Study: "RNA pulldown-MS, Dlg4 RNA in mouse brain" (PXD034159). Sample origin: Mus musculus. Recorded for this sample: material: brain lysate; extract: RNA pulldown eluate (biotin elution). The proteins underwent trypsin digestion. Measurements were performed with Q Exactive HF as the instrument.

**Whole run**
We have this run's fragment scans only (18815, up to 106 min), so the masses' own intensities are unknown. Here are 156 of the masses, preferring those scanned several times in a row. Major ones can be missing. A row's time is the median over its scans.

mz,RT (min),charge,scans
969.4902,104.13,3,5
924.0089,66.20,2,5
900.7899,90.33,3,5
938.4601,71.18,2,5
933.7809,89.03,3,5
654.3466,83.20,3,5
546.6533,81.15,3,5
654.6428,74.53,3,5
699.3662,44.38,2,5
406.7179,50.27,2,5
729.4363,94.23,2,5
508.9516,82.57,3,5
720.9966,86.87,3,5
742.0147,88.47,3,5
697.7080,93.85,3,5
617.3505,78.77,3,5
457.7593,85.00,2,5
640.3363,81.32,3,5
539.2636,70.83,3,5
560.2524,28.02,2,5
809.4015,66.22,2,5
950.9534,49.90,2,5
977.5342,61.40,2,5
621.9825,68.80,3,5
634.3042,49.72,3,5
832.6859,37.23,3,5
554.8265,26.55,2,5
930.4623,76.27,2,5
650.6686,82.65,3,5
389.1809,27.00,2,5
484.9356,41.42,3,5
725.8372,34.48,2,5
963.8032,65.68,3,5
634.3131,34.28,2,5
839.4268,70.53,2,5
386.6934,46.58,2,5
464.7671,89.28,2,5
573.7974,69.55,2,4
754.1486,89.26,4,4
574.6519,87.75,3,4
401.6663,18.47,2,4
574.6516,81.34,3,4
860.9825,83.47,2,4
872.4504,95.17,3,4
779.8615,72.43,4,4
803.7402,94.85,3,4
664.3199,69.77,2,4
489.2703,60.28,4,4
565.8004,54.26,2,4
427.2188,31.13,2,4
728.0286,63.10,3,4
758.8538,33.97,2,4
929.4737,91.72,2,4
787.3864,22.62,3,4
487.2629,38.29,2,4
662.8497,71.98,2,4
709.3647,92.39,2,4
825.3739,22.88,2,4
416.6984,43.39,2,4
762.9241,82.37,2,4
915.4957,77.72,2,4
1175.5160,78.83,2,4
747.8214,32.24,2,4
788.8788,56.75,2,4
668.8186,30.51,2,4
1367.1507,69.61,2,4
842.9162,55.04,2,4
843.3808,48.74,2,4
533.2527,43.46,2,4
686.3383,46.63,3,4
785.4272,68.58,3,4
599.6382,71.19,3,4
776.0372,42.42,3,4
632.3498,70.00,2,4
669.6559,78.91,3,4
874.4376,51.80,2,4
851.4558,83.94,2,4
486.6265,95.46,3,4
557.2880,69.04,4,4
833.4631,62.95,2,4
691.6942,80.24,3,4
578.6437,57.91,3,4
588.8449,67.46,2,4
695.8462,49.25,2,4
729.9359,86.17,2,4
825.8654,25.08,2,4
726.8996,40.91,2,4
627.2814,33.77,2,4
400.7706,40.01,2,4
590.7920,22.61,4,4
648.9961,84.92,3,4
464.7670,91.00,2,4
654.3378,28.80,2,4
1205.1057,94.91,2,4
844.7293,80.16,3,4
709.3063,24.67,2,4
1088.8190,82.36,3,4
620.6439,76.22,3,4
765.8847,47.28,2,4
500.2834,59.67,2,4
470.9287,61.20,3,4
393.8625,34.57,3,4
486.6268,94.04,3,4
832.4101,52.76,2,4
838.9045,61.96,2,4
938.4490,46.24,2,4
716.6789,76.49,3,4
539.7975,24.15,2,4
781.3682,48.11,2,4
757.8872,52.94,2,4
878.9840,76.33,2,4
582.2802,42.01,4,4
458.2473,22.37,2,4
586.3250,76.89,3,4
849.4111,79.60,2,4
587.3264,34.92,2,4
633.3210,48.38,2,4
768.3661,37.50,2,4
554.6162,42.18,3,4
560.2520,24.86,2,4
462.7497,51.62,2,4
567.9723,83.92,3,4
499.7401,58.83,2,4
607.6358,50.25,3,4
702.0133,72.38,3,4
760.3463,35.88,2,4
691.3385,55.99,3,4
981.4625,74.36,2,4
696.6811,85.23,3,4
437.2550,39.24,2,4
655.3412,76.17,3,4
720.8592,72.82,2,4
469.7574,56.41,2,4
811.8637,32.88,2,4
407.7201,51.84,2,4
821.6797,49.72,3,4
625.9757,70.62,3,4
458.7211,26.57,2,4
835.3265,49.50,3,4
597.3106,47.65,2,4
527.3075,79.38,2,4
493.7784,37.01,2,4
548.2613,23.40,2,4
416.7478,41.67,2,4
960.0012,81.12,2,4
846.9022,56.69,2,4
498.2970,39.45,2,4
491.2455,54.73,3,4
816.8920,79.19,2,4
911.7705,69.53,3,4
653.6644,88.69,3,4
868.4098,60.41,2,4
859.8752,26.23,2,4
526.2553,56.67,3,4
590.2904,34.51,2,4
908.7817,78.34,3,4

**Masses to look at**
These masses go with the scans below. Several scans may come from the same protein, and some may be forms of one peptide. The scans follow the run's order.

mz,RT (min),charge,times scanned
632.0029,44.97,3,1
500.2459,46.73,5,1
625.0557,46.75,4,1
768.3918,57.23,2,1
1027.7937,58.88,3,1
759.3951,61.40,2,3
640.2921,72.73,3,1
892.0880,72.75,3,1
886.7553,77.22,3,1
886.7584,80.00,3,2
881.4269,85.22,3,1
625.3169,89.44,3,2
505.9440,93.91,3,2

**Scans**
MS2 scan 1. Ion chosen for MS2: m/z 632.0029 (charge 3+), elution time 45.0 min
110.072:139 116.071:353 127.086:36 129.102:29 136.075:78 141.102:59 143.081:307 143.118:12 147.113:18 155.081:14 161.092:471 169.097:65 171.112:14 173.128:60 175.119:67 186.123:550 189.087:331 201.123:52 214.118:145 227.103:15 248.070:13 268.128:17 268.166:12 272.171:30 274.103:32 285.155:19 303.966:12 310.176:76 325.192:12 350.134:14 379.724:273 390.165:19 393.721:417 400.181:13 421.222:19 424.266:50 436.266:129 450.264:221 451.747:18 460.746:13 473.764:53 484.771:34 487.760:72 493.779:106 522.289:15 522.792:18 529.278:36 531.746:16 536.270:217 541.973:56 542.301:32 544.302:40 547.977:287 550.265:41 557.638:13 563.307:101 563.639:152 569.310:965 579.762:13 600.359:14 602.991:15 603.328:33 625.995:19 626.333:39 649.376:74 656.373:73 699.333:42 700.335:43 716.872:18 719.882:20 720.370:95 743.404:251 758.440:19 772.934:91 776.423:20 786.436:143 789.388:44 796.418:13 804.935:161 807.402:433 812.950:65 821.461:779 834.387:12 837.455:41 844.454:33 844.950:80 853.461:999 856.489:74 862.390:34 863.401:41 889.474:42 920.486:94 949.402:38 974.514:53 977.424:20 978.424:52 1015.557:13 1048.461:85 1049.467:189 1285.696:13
Proposed sequence: STPGLRPQHLSGLEM[Oxidation]VR
Estimated probability: 99%
Source protein: RNA 3'-terminal phosphate cyclase (RtcA, Q9D7H3)
Fragment annotation:
y15++	853.461
y15+++	569.310
y15-CH4SO++	821.461
a2	161.092
y7	807.402
b2	189.087
y7-CH4SO	743.404
y14++	804.935
immonium H	110.072
y6	720.370
y8	920.486
y14-CH4SO++	772.934
y15-NH3++	844.950
y8-CH4SO	856.489
internal-PGLRPQ	649.376
y6-CH4SO	656.373
b9++	487.760
y1	175.119
b9	974.514
internal-PGLR	424.266
y7-H2O	789.388
b8	837.455
y4	550.265
b10++	544.302
prec-NH3+++	626.333
y9++	529.278
y15-H2O++	844.454
y16+++ M+1	603.328
y12++	719.882
y13++	776.423
prec-H2O+++	625.995
y3	421.222
b3-H2O	268.128
y16+++	602.991
y8++	460.746
y14-NH3++	796.418
internal-PGL	268.166
Likely co-fragmented peptide: NVADYYPEYK [z=2] - y1 147.113, b2 214.118, b3 285.155, y2 310.176, b4 400.181, y4 536.270, y5 699.333, y7 977.424, y8 1048.461

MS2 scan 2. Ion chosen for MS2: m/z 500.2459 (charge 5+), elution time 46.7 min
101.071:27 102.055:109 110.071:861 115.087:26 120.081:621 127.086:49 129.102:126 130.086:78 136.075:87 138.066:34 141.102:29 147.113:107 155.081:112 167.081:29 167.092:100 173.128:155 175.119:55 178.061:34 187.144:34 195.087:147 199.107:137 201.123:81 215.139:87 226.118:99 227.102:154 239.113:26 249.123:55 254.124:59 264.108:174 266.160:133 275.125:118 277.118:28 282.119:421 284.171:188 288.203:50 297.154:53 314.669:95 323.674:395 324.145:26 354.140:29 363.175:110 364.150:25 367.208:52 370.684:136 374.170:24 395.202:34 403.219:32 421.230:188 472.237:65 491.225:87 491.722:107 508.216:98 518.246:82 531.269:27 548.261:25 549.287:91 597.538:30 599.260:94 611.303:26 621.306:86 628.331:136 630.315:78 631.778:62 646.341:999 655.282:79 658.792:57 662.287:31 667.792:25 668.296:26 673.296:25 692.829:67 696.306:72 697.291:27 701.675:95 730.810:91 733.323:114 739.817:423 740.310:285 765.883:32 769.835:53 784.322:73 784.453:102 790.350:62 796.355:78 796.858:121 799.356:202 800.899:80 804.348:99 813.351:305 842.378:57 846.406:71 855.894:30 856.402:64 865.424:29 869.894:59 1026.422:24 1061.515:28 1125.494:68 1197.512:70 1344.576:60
Proposed sequence: LSGHPEFEAGNVHTDFIPQHHK
Estimated probability: 99%
Source protein: Methylcrotonoyl-CoA carboxylase subunit alpha, mitochondrial (Mccc1, Q99MR8)
Fragment annotation:
y5	646.341
immonium H	110.071
immonium F	120.081
internal-SGH	282.119
y5++	323.674
y2	284.171
y3	421.230
internal-SGH-H2O	264.108
a2	173.128
y2-H2O	266.160
y1-H2O	129.102
b15++ M+1	796.858
internal-PQH	363.175
immonium E	102.055
y1	147.113
y18+++	701.675
y4	549.287
b6	621.306
b2	201.123
y14++	800.899
y10++	630.315
b15++	796.355
y1-NH3	130.086
b16++	869.894
a4	367.208
b4	395.202
y3-H2O	403.219
internal-HTD	354.140
y15++	865.424
immonium Q	101.071
internal-TDF	364.150
internal-PEF	374.170

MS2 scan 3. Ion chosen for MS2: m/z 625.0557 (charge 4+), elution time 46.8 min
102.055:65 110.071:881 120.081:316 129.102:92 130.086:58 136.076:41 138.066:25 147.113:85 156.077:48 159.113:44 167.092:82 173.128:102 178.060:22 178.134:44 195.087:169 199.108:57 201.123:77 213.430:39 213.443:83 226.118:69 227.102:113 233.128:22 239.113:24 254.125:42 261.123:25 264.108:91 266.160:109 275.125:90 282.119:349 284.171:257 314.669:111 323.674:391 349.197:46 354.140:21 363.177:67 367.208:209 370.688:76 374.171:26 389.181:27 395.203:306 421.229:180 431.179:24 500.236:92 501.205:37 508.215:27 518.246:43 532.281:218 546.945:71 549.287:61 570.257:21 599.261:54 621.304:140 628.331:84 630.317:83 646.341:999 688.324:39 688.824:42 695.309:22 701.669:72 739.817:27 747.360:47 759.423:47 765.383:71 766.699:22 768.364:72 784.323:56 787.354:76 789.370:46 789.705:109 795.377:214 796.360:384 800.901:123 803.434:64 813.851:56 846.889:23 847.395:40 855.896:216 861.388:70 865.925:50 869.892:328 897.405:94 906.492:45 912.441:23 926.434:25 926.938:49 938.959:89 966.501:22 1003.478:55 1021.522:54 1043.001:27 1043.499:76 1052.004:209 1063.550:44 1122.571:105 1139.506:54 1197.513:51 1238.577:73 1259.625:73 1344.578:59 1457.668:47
The same neutral mass as scan 2, at another charge and at about the same time. Recurring here: that scan's y2, y3, y4, y5, y5++, y10++, y14++ and y18+++.
Proposed sequence: LSGHPEFEAGNVHTDFIPQHHK
Estimated probability: 99%
Source protein: Methylcrotonoyl-CoA carboxylase subunit alpha, mitochondrial (Mccc1, Q99MR8)
Fragment annotation:
y5	646.341
immonium H	110.071
y5++	323.674
b15++	796.360
internal-SGH	282.119
b16++	869.892
immonium F	120.081
b4	395.203
y2	284.171
y21+++	795.377
a4	367.208
y18++	1052.004
y3	421.229
internal-GH	195.087
b6	621.304
y14++	800.901
internal-PE	227.102
y2-H2O	266.160
y9	1122.571
a2	173.128
b8	897.405
y1-H2O	129.102
internal-PQHH	500.236
internal-SGH-H2O	264.108
internal-HH	275.125
y16++	938.959
y1	147.113
y10++	630.317
internal-GH-CO	167.092
b2	201.123
y18-NH3++	1043.499
b15-H2O++	787.354
b12	1238.577
y10	1259.625
b7	768.364
y18+++	701.669
y13++	765.383
b16-NH3++	861.388
internal-PQ	226.118
internal-PQH	363.177
immonium E	102.055
y4	549.287
y1-NH3	130.086
internal-PE-CO	199.108
y17++	1003.478
y8	1021.522
b11	1139.506
b17++ M+1	926.938
y19+++	747.360
y6	759.423
y7	906.492
b13++ M+1	688.824
b13++	688.324
internal-HTDF	501.205
y18-H2O++	1043.001
internal-PEF	374.171
b17++	926.434
internal-HT	239.113
b11++	570.257
internal-HTD	354.140

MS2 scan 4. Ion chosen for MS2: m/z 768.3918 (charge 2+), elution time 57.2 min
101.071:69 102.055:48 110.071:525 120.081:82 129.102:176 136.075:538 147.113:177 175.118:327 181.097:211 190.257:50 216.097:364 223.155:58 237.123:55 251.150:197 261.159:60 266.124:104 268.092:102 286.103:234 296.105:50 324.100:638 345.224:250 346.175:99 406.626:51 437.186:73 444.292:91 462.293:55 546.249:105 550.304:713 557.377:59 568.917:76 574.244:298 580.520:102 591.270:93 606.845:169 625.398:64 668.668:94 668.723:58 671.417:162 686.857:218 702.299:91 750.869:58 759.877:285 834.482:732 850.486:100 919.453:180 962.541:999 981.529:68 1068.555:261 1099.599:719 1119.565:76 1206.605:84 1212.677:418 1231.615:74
Proposed sequence: YC[Carbamidomethyl]LHQYNIVGLR
Estimated probability: 99%
Source protein: Methylcrotonoyl-CoA carboxylase subunit alpha, mitochondrial (Mccc1, Q99MR8)
Fragment annotation:
y8	962.541
y7	834.482
y9	1099.599
y9++	550.304
b2	324.100
immonium Y	136.075
immonium H	110.071
y10	1212.677
y1	175.118
b4	574.244
prec-NH3++	759.877
y3	345.224
y11++	686.857
internal-LH	251.150
y10++	606.845
y6	671.417
a4	546.249
internal-HQ	266.124
y4	444.292
b5	702.299
b3	437.186
immonium Q	101.071
y5	557.377
internal-LH-CO	223.155
a2	296.105

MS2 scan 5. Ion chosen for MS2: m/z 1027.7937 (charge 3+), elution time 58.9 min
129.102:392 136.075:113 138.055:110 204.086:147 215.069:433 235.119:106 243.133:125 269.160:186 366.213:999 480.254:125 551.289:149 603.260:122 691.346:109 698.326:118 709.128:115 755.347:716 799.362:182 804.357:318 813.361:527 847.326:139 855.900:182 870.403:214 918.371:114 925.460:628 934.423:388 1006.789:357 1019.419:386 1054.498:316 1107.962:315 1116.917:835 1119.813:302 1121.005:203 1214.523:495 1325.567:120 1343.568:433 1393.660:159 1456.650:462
Proposed sequence: KSEEEEDATKDTYVIEC[Carbamidomethyl]EGIGM[Oxidation]ANPHL
Estimated probability: 99%
Source protein: RNA 3'-terminal phosphate cyclase (RtcA, Q9D7H3)
Fragment annotation:
y3	366.213
y7	755.347
y9	925.460
b14++	813.361
y11	1214.523
y13	1456.650
y12	1343.568
b16++	934.423
b9	1019.419
b14-H2O++	804.357
y10	1054.498
y2	269.160
y5	551.289
b7	847.326
y4	480.254
internal-IE	243.133
b5	603.260
y12-H2O	1325.567
y6	698.326
b8	918.371
immonium Y	136.075
y7-CH4SO	691.346
internal-PH	235.119

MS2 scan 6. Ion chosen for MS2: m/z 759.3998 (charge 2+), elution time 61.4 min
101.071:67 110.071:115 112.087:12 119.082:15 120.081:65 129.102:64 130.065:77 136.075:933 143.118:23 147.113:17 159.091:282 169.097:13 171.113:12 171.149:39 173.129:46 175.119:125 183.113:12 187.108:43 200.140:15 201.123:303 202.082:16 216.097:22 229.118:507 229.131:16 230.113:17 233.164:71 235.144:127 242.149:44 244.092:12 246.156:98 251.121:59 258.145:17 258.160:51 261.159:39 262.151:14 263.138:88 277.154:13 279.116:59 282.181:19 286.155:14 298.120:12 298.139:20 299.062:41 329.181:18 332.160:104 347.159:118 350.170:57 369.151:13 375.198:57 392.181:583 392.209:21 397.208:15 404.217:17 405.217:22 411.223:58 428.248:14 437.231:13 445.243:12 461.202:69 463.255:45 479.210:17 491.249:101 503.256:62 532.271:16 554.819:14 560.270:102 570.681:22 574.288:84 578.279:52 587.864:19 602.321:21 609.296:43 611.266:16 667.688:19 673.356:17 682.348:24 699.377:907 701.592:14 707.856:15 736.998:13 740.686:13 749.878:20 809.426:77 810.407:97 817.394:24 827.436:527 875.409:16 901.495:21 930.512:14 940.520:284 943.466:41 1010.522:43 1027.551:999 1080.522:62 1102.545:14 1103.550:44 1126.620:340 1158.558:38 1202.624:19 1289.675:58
Proposed sequence: DLYVSIQPVQEAR
Estimated probability: 99%
Source protein: RNA 3'-terminal phosphate cyclase (RtcA, Q9D7H3)
Fragment annotation:
y9	1027.551
immonium Y	136.075
y6	699.377
b3	392.181
y7	827.436
b2	229.118
y10	1126.620
a2	201.123
y8	940.520
internal-YV-CO	235.144
y1	175.119
internal-YVS-H2O	332.160
b5-H2O	560.270
b4	491.249
y2	246.156
y7-NH3	810.407
internal-YV	263.138
y7-H2O	809.426
immonium Q	101.071
y4	503.256
y11	1289.675
y3	375.198
internal-YVS	350.170
b5	578.279
a4	463.255
internal-IQ	242.149
y9-NH3	1010.522
internal-VS	187.108
y6-NH3	682.348
y7-H2O++	405.217
y5	602.321
internal-SIQ	329.181
b6-H2O	673.356
y2-NH3	229.131
internal-VSIQ	428.248
internal-VS-H2O	169.097
internal-LY	277.154
immonium R-NH3	112.087

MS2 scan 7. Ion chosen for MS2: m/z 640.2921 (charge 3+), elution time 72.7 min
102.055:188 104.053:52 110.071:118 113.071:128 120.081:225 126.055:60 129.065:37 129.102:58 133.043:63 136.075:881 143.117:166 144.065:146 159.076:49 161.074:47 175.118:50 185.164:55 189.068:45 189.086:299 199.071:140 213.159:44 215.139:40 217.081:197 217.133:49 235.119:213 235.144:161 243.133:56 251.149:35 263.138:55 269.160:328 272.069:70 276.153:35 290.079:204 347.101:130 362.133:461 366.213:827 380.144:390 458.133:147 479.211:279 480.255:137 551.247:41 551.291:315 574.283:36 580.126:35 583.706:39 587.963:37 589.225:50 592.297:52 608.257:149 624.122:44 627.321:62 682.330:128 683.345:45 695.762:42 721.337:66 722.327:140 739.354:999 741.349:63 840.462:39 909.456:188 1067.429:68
Against scan 5, the neutral mass is about 1162.50 Da lighter. Recurring here: scan 5's y2, y3, y4 and y5.
Proposed sequence: DTYVIEC[Carbamidomethyl]EGIGMANPHL
Estimated probability: 99%
Source protein: RNA 3'-terminal phosphate cyclase (RtcA, Q9D7H3)
Fragment annotation:
y7	739.354
immonium Y	136.075
y3	366.213
b3-H2O	362.133
b3	380.144
y2	269.160
y5	551.291
a2	189.086
b4	479.211
internal-PH	235.119
internal-EC[Carbamidomethyl]	290.079
b2	217.081
immonium E	102.055
y9	909.456
internal-YV-CO	235.144
b2-H2O	199.071
y7-NH3	722.327
y4	480.255
internal-C[Carbamidomethyl]EG	347.101
y6	682.330
immonium H	110.071
internal-EC[Carbamidomethyl]-H2O	272.069
b9	1067.429
b6	721.337
immonium C(cam)	133.043
internal-IE	243.133
internal-YV	263.138
internal-VI-CO	185.164
b5	592.297
immonium M	104.053
internal-GM-CO	161.074
internal-GM	189.068
internal-VI	213.159
internal-IE-CO	215.139
b5-H2O	574.283
y2-H2O	251.149
y5++	276.153

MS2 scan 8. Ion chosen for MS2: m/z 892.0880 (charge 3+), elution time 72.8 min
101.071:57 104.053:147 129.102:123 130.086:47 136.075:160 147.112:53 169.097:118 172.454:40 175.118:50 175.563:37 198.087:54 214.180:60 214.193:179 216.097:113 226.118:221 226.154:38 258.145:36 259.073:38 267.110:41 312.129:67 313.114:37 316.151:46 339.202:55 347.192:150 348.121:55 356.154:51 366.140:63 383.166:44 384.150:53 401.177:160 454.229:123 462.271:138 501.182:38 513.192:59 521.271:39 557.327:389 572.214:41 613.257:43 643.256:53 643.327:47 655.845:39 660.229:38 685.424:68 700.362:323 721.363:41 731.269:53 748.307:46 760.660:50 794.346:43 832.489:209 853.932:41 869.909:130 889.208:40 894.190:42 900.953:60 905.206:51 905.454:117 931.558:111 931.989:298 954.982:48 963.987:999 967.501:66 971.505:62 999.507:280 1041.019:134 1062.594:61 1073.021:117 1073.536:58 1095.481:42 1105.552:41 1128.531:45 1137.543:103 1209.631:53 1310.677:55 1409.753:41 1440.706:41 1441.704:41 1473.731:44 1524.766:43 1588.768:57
Proposed sequence: GGTNAEM[Oxidation]APQIDYTM[Oxidation]MVFKPIAEK
Estimated probability: 95%
Source protein: RNA 3'-terminal phosphate cyclase (RtcA, Q9D7H3)
Fragment annotation:
y16++	963.987
y5	557.327
y16-CH4SO++	931.989
y17++	999.507
internal-PQ	226.118
y7	832.489
immonium Y	136.075
b5	401.177
y3	347.192
immonium M	104.053
y18-CH4SO++	1041.019
internal-PQID	454.229
y1-H2O	129.102
internal-AP	169.097
y18++	1073.021
b3	216.097
y8	931.558
y19++	1137.543
y6	685.424
b4-H2O	312.129
y17-CH4SO++	967.501
y9	1062.594
b6-NH3	513.192
y13	1588.768
immonium Q	101.071
y11	1310.677
internal-AEM[Oxidation]	348.121
internal-PQI	339.202
b3-H2O	198.087
b8-NH3	731.269
y10	1209.631
y1	147.112
b5-NH3	384.150
y16-H2O++	954.982
y1-NH3	130.086
y19-H2O++	1128.531
b5-H2O	383.166
y12	1473.731
y13-CH4SO	1524.766
b7-CH4SO	613.257
y12-CH4SO	1409.753
y11++	655.845
b7-NH3	660.229
internal-KP	226.154
b4-NH3	313.114
y2-H2O	258.145

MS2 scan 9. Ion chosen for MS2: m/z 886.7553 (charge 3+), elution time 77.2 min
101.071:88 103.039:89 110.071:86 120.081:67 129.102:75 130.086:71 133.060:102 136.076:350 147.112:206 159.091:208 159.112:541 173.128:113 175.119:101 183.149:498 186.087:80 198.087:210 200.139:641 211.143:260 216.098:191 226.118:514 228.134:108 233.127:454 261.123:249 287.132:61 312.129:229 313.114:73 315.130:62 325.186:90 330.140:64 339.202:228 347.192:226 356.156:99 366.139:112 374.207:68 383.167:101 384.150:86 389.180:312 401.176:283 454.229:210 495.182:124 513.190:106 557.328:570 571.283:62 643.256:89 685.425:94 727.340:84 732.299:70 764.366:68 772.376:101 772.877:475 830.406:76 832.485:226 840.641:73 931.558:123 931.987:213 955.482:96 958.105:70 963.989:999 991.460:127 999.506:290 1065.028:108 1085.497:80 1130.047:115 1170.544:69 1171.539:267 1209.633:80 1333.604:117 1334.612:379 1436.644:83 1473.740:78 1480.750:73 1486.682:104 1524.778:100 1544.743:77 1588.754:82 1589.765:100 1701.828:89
Compared with scan 8, the neutral mass is about 16.00 Da lighter. Shared peaks include scan 8's y6, y7, y8, y10, y12, y13, y16++ and y17++. Moved by the same mass, divided by the ion's charge: that scan's y18++ to 1065.028.
Proposed sequence: GGTNAEMAPQIDYTMM[Oxidation]VFKPIAEK
Estimated probability: 50%
Other contenders: GGTNAEMAPQIDYTM[Oxidation]MVFKPIAEK - 50%
The peaks do not settle the modification site.
Source protein: RNA 3'-terminal phosphate cyclase (RtcA, Q9D7H3)
Fragment annotation (top candidate):
y16++	963.989
y5	557.328
immonium Y	136.076
y17++	999.506
b5	401.176
b4-H2O	312.129
internal-PQI	339.202
y7	832.485
y3	347.192
y16-CH4SO++	931.987
b3-H2O	198.087
internal-PQID	454.229
y1	147.112
b3	216.098
y8	931.558
y18++	1065.028
b6-NH3	513.190
b5-H2O	383.167
y13 M+1	1589.765
y13-CH4SO	1524.778
y16-NH3++	955.482
y6	685.425
b7-H2O	643.256
immonium Q	101.071
b5-NH3	384.150
y13	1588.754
y10	1209.633
y12	1473.740
y1-H2O	129.102
b4-NH3	313.114
y1-NH3	130.086
b8	732.299
immonium F	120.081
b4	330.140
internal-NAE	315.130
internal-TNA	287.132

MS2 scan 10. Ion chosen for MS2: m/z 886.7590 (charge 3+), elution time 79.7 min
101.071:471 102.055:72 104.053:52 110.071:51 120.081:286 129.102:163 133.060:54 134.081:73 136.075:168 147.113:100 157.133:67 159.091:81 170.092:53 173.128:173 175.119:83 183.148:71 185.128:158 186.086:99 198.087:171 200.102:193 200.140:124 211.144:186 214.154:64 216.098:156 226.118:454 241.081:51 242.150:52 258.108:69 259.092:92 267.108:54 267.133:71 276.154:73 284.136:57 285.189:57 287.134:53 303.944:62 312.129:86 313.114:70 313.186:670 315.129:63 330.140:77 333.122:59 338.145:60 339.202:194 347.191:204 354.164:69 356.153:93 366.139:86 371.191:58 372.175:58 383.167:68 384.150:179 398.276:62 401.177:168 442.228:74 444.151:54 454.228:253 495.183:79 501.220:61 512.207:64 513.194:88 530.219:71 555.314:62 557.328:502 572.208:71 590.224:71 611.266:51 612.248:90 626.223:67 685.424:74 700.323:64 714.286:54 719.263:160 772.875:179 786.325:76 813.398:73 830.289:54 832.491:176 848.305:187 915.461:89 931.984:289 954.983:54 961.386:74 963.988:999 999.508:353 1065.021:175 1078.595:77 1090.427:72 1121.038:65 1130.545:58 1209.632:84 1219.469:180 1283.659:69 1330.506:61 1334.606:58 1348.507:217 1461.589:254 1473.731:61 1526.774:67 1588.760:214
Compared with scan 8, this peptide measures about 15.99 Da lighter. The peaks in common include that scan's y5, y6, y7, y10, y12, y13, y16++ and y17++. Moved by the same mass, divided by the ion's charge: scan 8's y18++ to 1065.021.
Proposed sequence: GGTNAEMAPQIDYTMM[Oxidation]VFKPIAEK
Estimated probability: 90%
Other contenders: GGTNAEMAPQIDYTM[Oxidation]MVFKPIAEK - 5%
The peaks do not settle the modification site.
Source protein: RNA 3'-terminal phosphate cyclase (RtcA, Q9D7H3)
Fragment annotation (top candidate):
y16++	963.988
y5	557.328
immonium Q	101.071
y17++	999.508
y16-CH4SO++	931.984
immonium F	120.081
internal-PQID	454.228
y13	1588.760
y3	347.191
internal-PQI	339.202
b5-NH3	384.150
y7	832.491
y18++	1065.021
b3-H2O	198.087
immonium Y	136.075
b5	401.177
y1-H2O	129.102
b3	216.098
y1	147.113
y15++	915.461
b6-NH3	513.194
b4-H2O	312.129
y10	1209.632
b4	330.140
y9	1078.595
y6	685.424
y2	276.154
immonium E	102.055
b6	530.219
b4-NH3	313.114
b5-H2O	383.167
y19-NH3++	1121.038
b6-H2O	512.207
internal-NAE	315.129
y12	1473.731
b8-H2O	714.286
y16-H2O++	954.983
internal-TNA	287.134
immonium M	104.053

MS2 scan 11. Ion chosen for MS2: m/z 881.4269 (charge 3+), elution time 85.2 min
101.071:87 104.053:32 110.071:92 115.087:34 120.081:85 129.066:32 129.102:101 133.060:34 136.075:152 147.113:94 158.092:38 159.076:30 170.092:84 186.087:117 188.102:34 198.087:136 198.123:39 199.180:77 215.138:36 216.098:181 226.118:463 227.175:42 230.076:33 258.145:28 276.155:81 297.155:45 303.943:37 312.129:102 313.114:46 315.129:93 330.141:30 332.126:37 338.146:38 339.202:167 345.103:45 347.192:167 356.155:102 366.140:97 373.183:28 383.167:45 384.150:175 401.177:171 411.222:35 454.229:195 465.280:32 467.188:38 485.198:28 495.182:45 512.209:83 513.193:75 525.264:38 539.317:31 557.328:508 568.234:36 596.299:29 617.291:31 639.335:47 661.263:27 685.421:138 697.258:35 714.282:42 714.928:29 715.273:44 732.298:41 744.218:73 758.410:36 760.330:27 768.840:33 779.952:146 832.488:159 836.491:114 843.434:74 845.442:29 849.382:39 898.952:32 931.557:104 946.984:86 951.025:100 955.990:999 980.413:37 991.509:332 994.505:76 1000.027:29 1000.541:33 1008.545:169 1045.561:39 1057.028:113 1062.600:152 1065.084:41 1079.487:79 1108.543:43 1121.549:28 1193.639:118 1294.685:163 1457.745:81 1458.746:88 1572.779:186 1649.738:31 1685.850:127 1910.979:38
Compared with scan 10, this peptide measures about 16.00 Da lighter. Recurring here: that scan's b4, b5, y1, y2, y3, y5, y6 and y7. Moved by the same mass, divided by the ion's charge: that scan's y9 to 1062.600, y10 to 1193.639, y12 to 1457.745, y13 to 1572.779, y16++ to 955.990.
Proposed sequence: GGTNAEMAPQIDYTMMVFKPIAEK
Estimated probability: 99%
Source protein: RNA 3'-terminal phosphate cyclase (RtcA, Q9D7H3)
Fragment annotation:
y16++	955.990
y5	557.328
internal-PQ	226.118
y17++	991.509
internal-PQID	454.229
y13	1572.779
b3	216.098
b5-NH3	384.150
b5	401.177
internal-PQI	339.202
y3	347.192
y11	1294.685
y7	832.488
y9	1062.600
immonium Y	136.075
y6	685.421
b3-H2O	198.087
y14	1685.850
y10	1193.639
internal-NA	186.087
y18++	1057.028
y8	931.557
b4-H2O	312.129
y1-H2O	129.102
y1	147.113
internal-NAE	315.129
y12 M+1	1458.746
immonium Q	101.071
y16-H2O++	946.984
immonium F	120.081
b6-H2O	512.209
y2	276.155
y12	1457.745
b6-NH3	513.193
y14++	843.434
y11-NH3++	639.335
b4-NH3	313.114
b5-H2O	383.167
internal-APQ	297.155
b8-NH3	715.273
b8-H2O	714.282
b8	732.298
internal-PQ-CO	198.123
y16	1910.979
internal-NA-CO	158.092
internal-AEM	332.126
internal-PIAE	411.222
a3	188.102
y15-NH3++	898.952
immonium M	104.053
internal-PQIDY	617.291
y5-H2O	539.317
internal-GT	159.076
b4	330.141
y2-H2O	258.145
y19++	1121.549
a5	373.183
b7	661.263

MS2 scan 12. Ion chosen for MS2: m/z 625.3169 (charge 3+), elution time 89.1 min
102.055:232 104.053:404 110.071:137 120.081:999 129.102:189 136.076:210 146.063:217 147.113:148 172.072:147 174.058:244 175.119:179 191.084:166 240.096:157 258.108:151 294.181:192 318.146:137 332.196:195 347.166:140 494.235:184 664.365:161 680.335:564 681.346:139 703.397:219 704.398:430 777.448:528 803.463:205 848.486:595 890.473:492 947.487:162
Proposed sequence: unassigned

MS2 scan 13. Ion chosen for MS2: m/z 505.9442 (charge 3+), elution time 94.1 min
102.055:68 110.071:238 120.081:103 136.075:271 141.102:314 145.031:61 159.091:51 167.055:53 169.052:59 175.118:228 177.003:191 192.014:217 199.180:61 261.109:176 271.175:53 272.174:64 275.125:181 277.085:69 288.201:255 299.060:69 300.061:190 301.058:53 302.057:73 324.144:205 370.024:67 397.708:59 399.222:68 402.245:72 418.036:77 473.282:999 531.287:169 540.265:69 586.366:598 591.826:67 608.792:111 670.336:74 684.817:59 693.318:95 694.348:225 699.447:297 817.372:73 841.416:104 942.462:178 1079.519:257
Proposed sequence: VGIEAAEM[Oxidation]LLANLR
Estimated probability: 99%
Source protein: RNA 3'-terminal phosphate cyclase (RtcA, Q9D7H3)
Fragment annotation:
y4	473.282
y5	586.366
y6	699.447
y2	288.201
y1	175.118
b7	670.336
b8	817.372
y3	402.245
immonium E	102.055
b4	399.222
y2-NH3	271.175

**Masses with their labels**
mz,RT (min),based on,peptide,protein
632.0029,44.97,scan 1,STPGLRPQHLSGLEM[Oxidation]VR,RtcA
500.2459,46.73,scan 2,LSGHPEFEAGNVHTDFIPQHHK,Mccc1
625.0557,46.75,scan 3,LSGHPEFEAGNVHTDFIPQHHK,Mccc1
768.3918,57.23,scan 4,YC[Carbamidomethyl]LHQYNIVGLR,Mccc1
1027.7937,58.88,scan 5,KSEEEEDATKDTYVIEC[Carbamidomethyl]EGIGM[Oxidation]ANPHL,RtcA
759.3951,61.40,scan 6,DLYVSIQPVQEAR,RtcA
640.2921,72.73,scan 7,DTYVIEC[Carbamidomethyl]EGIGMANPHL,RtcA
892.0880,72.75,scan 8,GGTNAEM[Oxidation]APQIDYTM[Oxidation]MVFKPIAEK,RtcA
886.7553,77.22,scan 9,GGTNAEMAPQIDYTMM[Oxidation]VFKPIAEK (site uncertain),RtcA
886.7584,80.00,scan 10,GGTNAEMAPQIDYTMM[Oxidation]VFKPIAEK (site uncertain),RtcA
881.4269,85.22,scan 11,GGTNAEMAPQIDYTMMVFKPIAEK,RtcA
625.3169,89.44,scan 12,unknown,-
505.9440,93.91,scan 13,VGIEAAEM[Oxidation]LLANLR,RtcA

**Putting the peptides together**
- Scans 1, 5, 6, 7, 8, 9, 10, 11 and 13: 6 peptides of RNA 3'-terminal phosphate cyclase (RtcA, Q9D7H3). These scans cover residues 44-60, 123-146, 224-236, 273-286 and 340-366 of its 366 residues.
- Scans 2, 3 and 4: 2 peptides of Methylcrotonoyl-CoA carboxylase subunit alpha, mitochondrial (Mccc1, Q99MR8). These scans cover residues 449-460 and 469-490 of its 717 residues.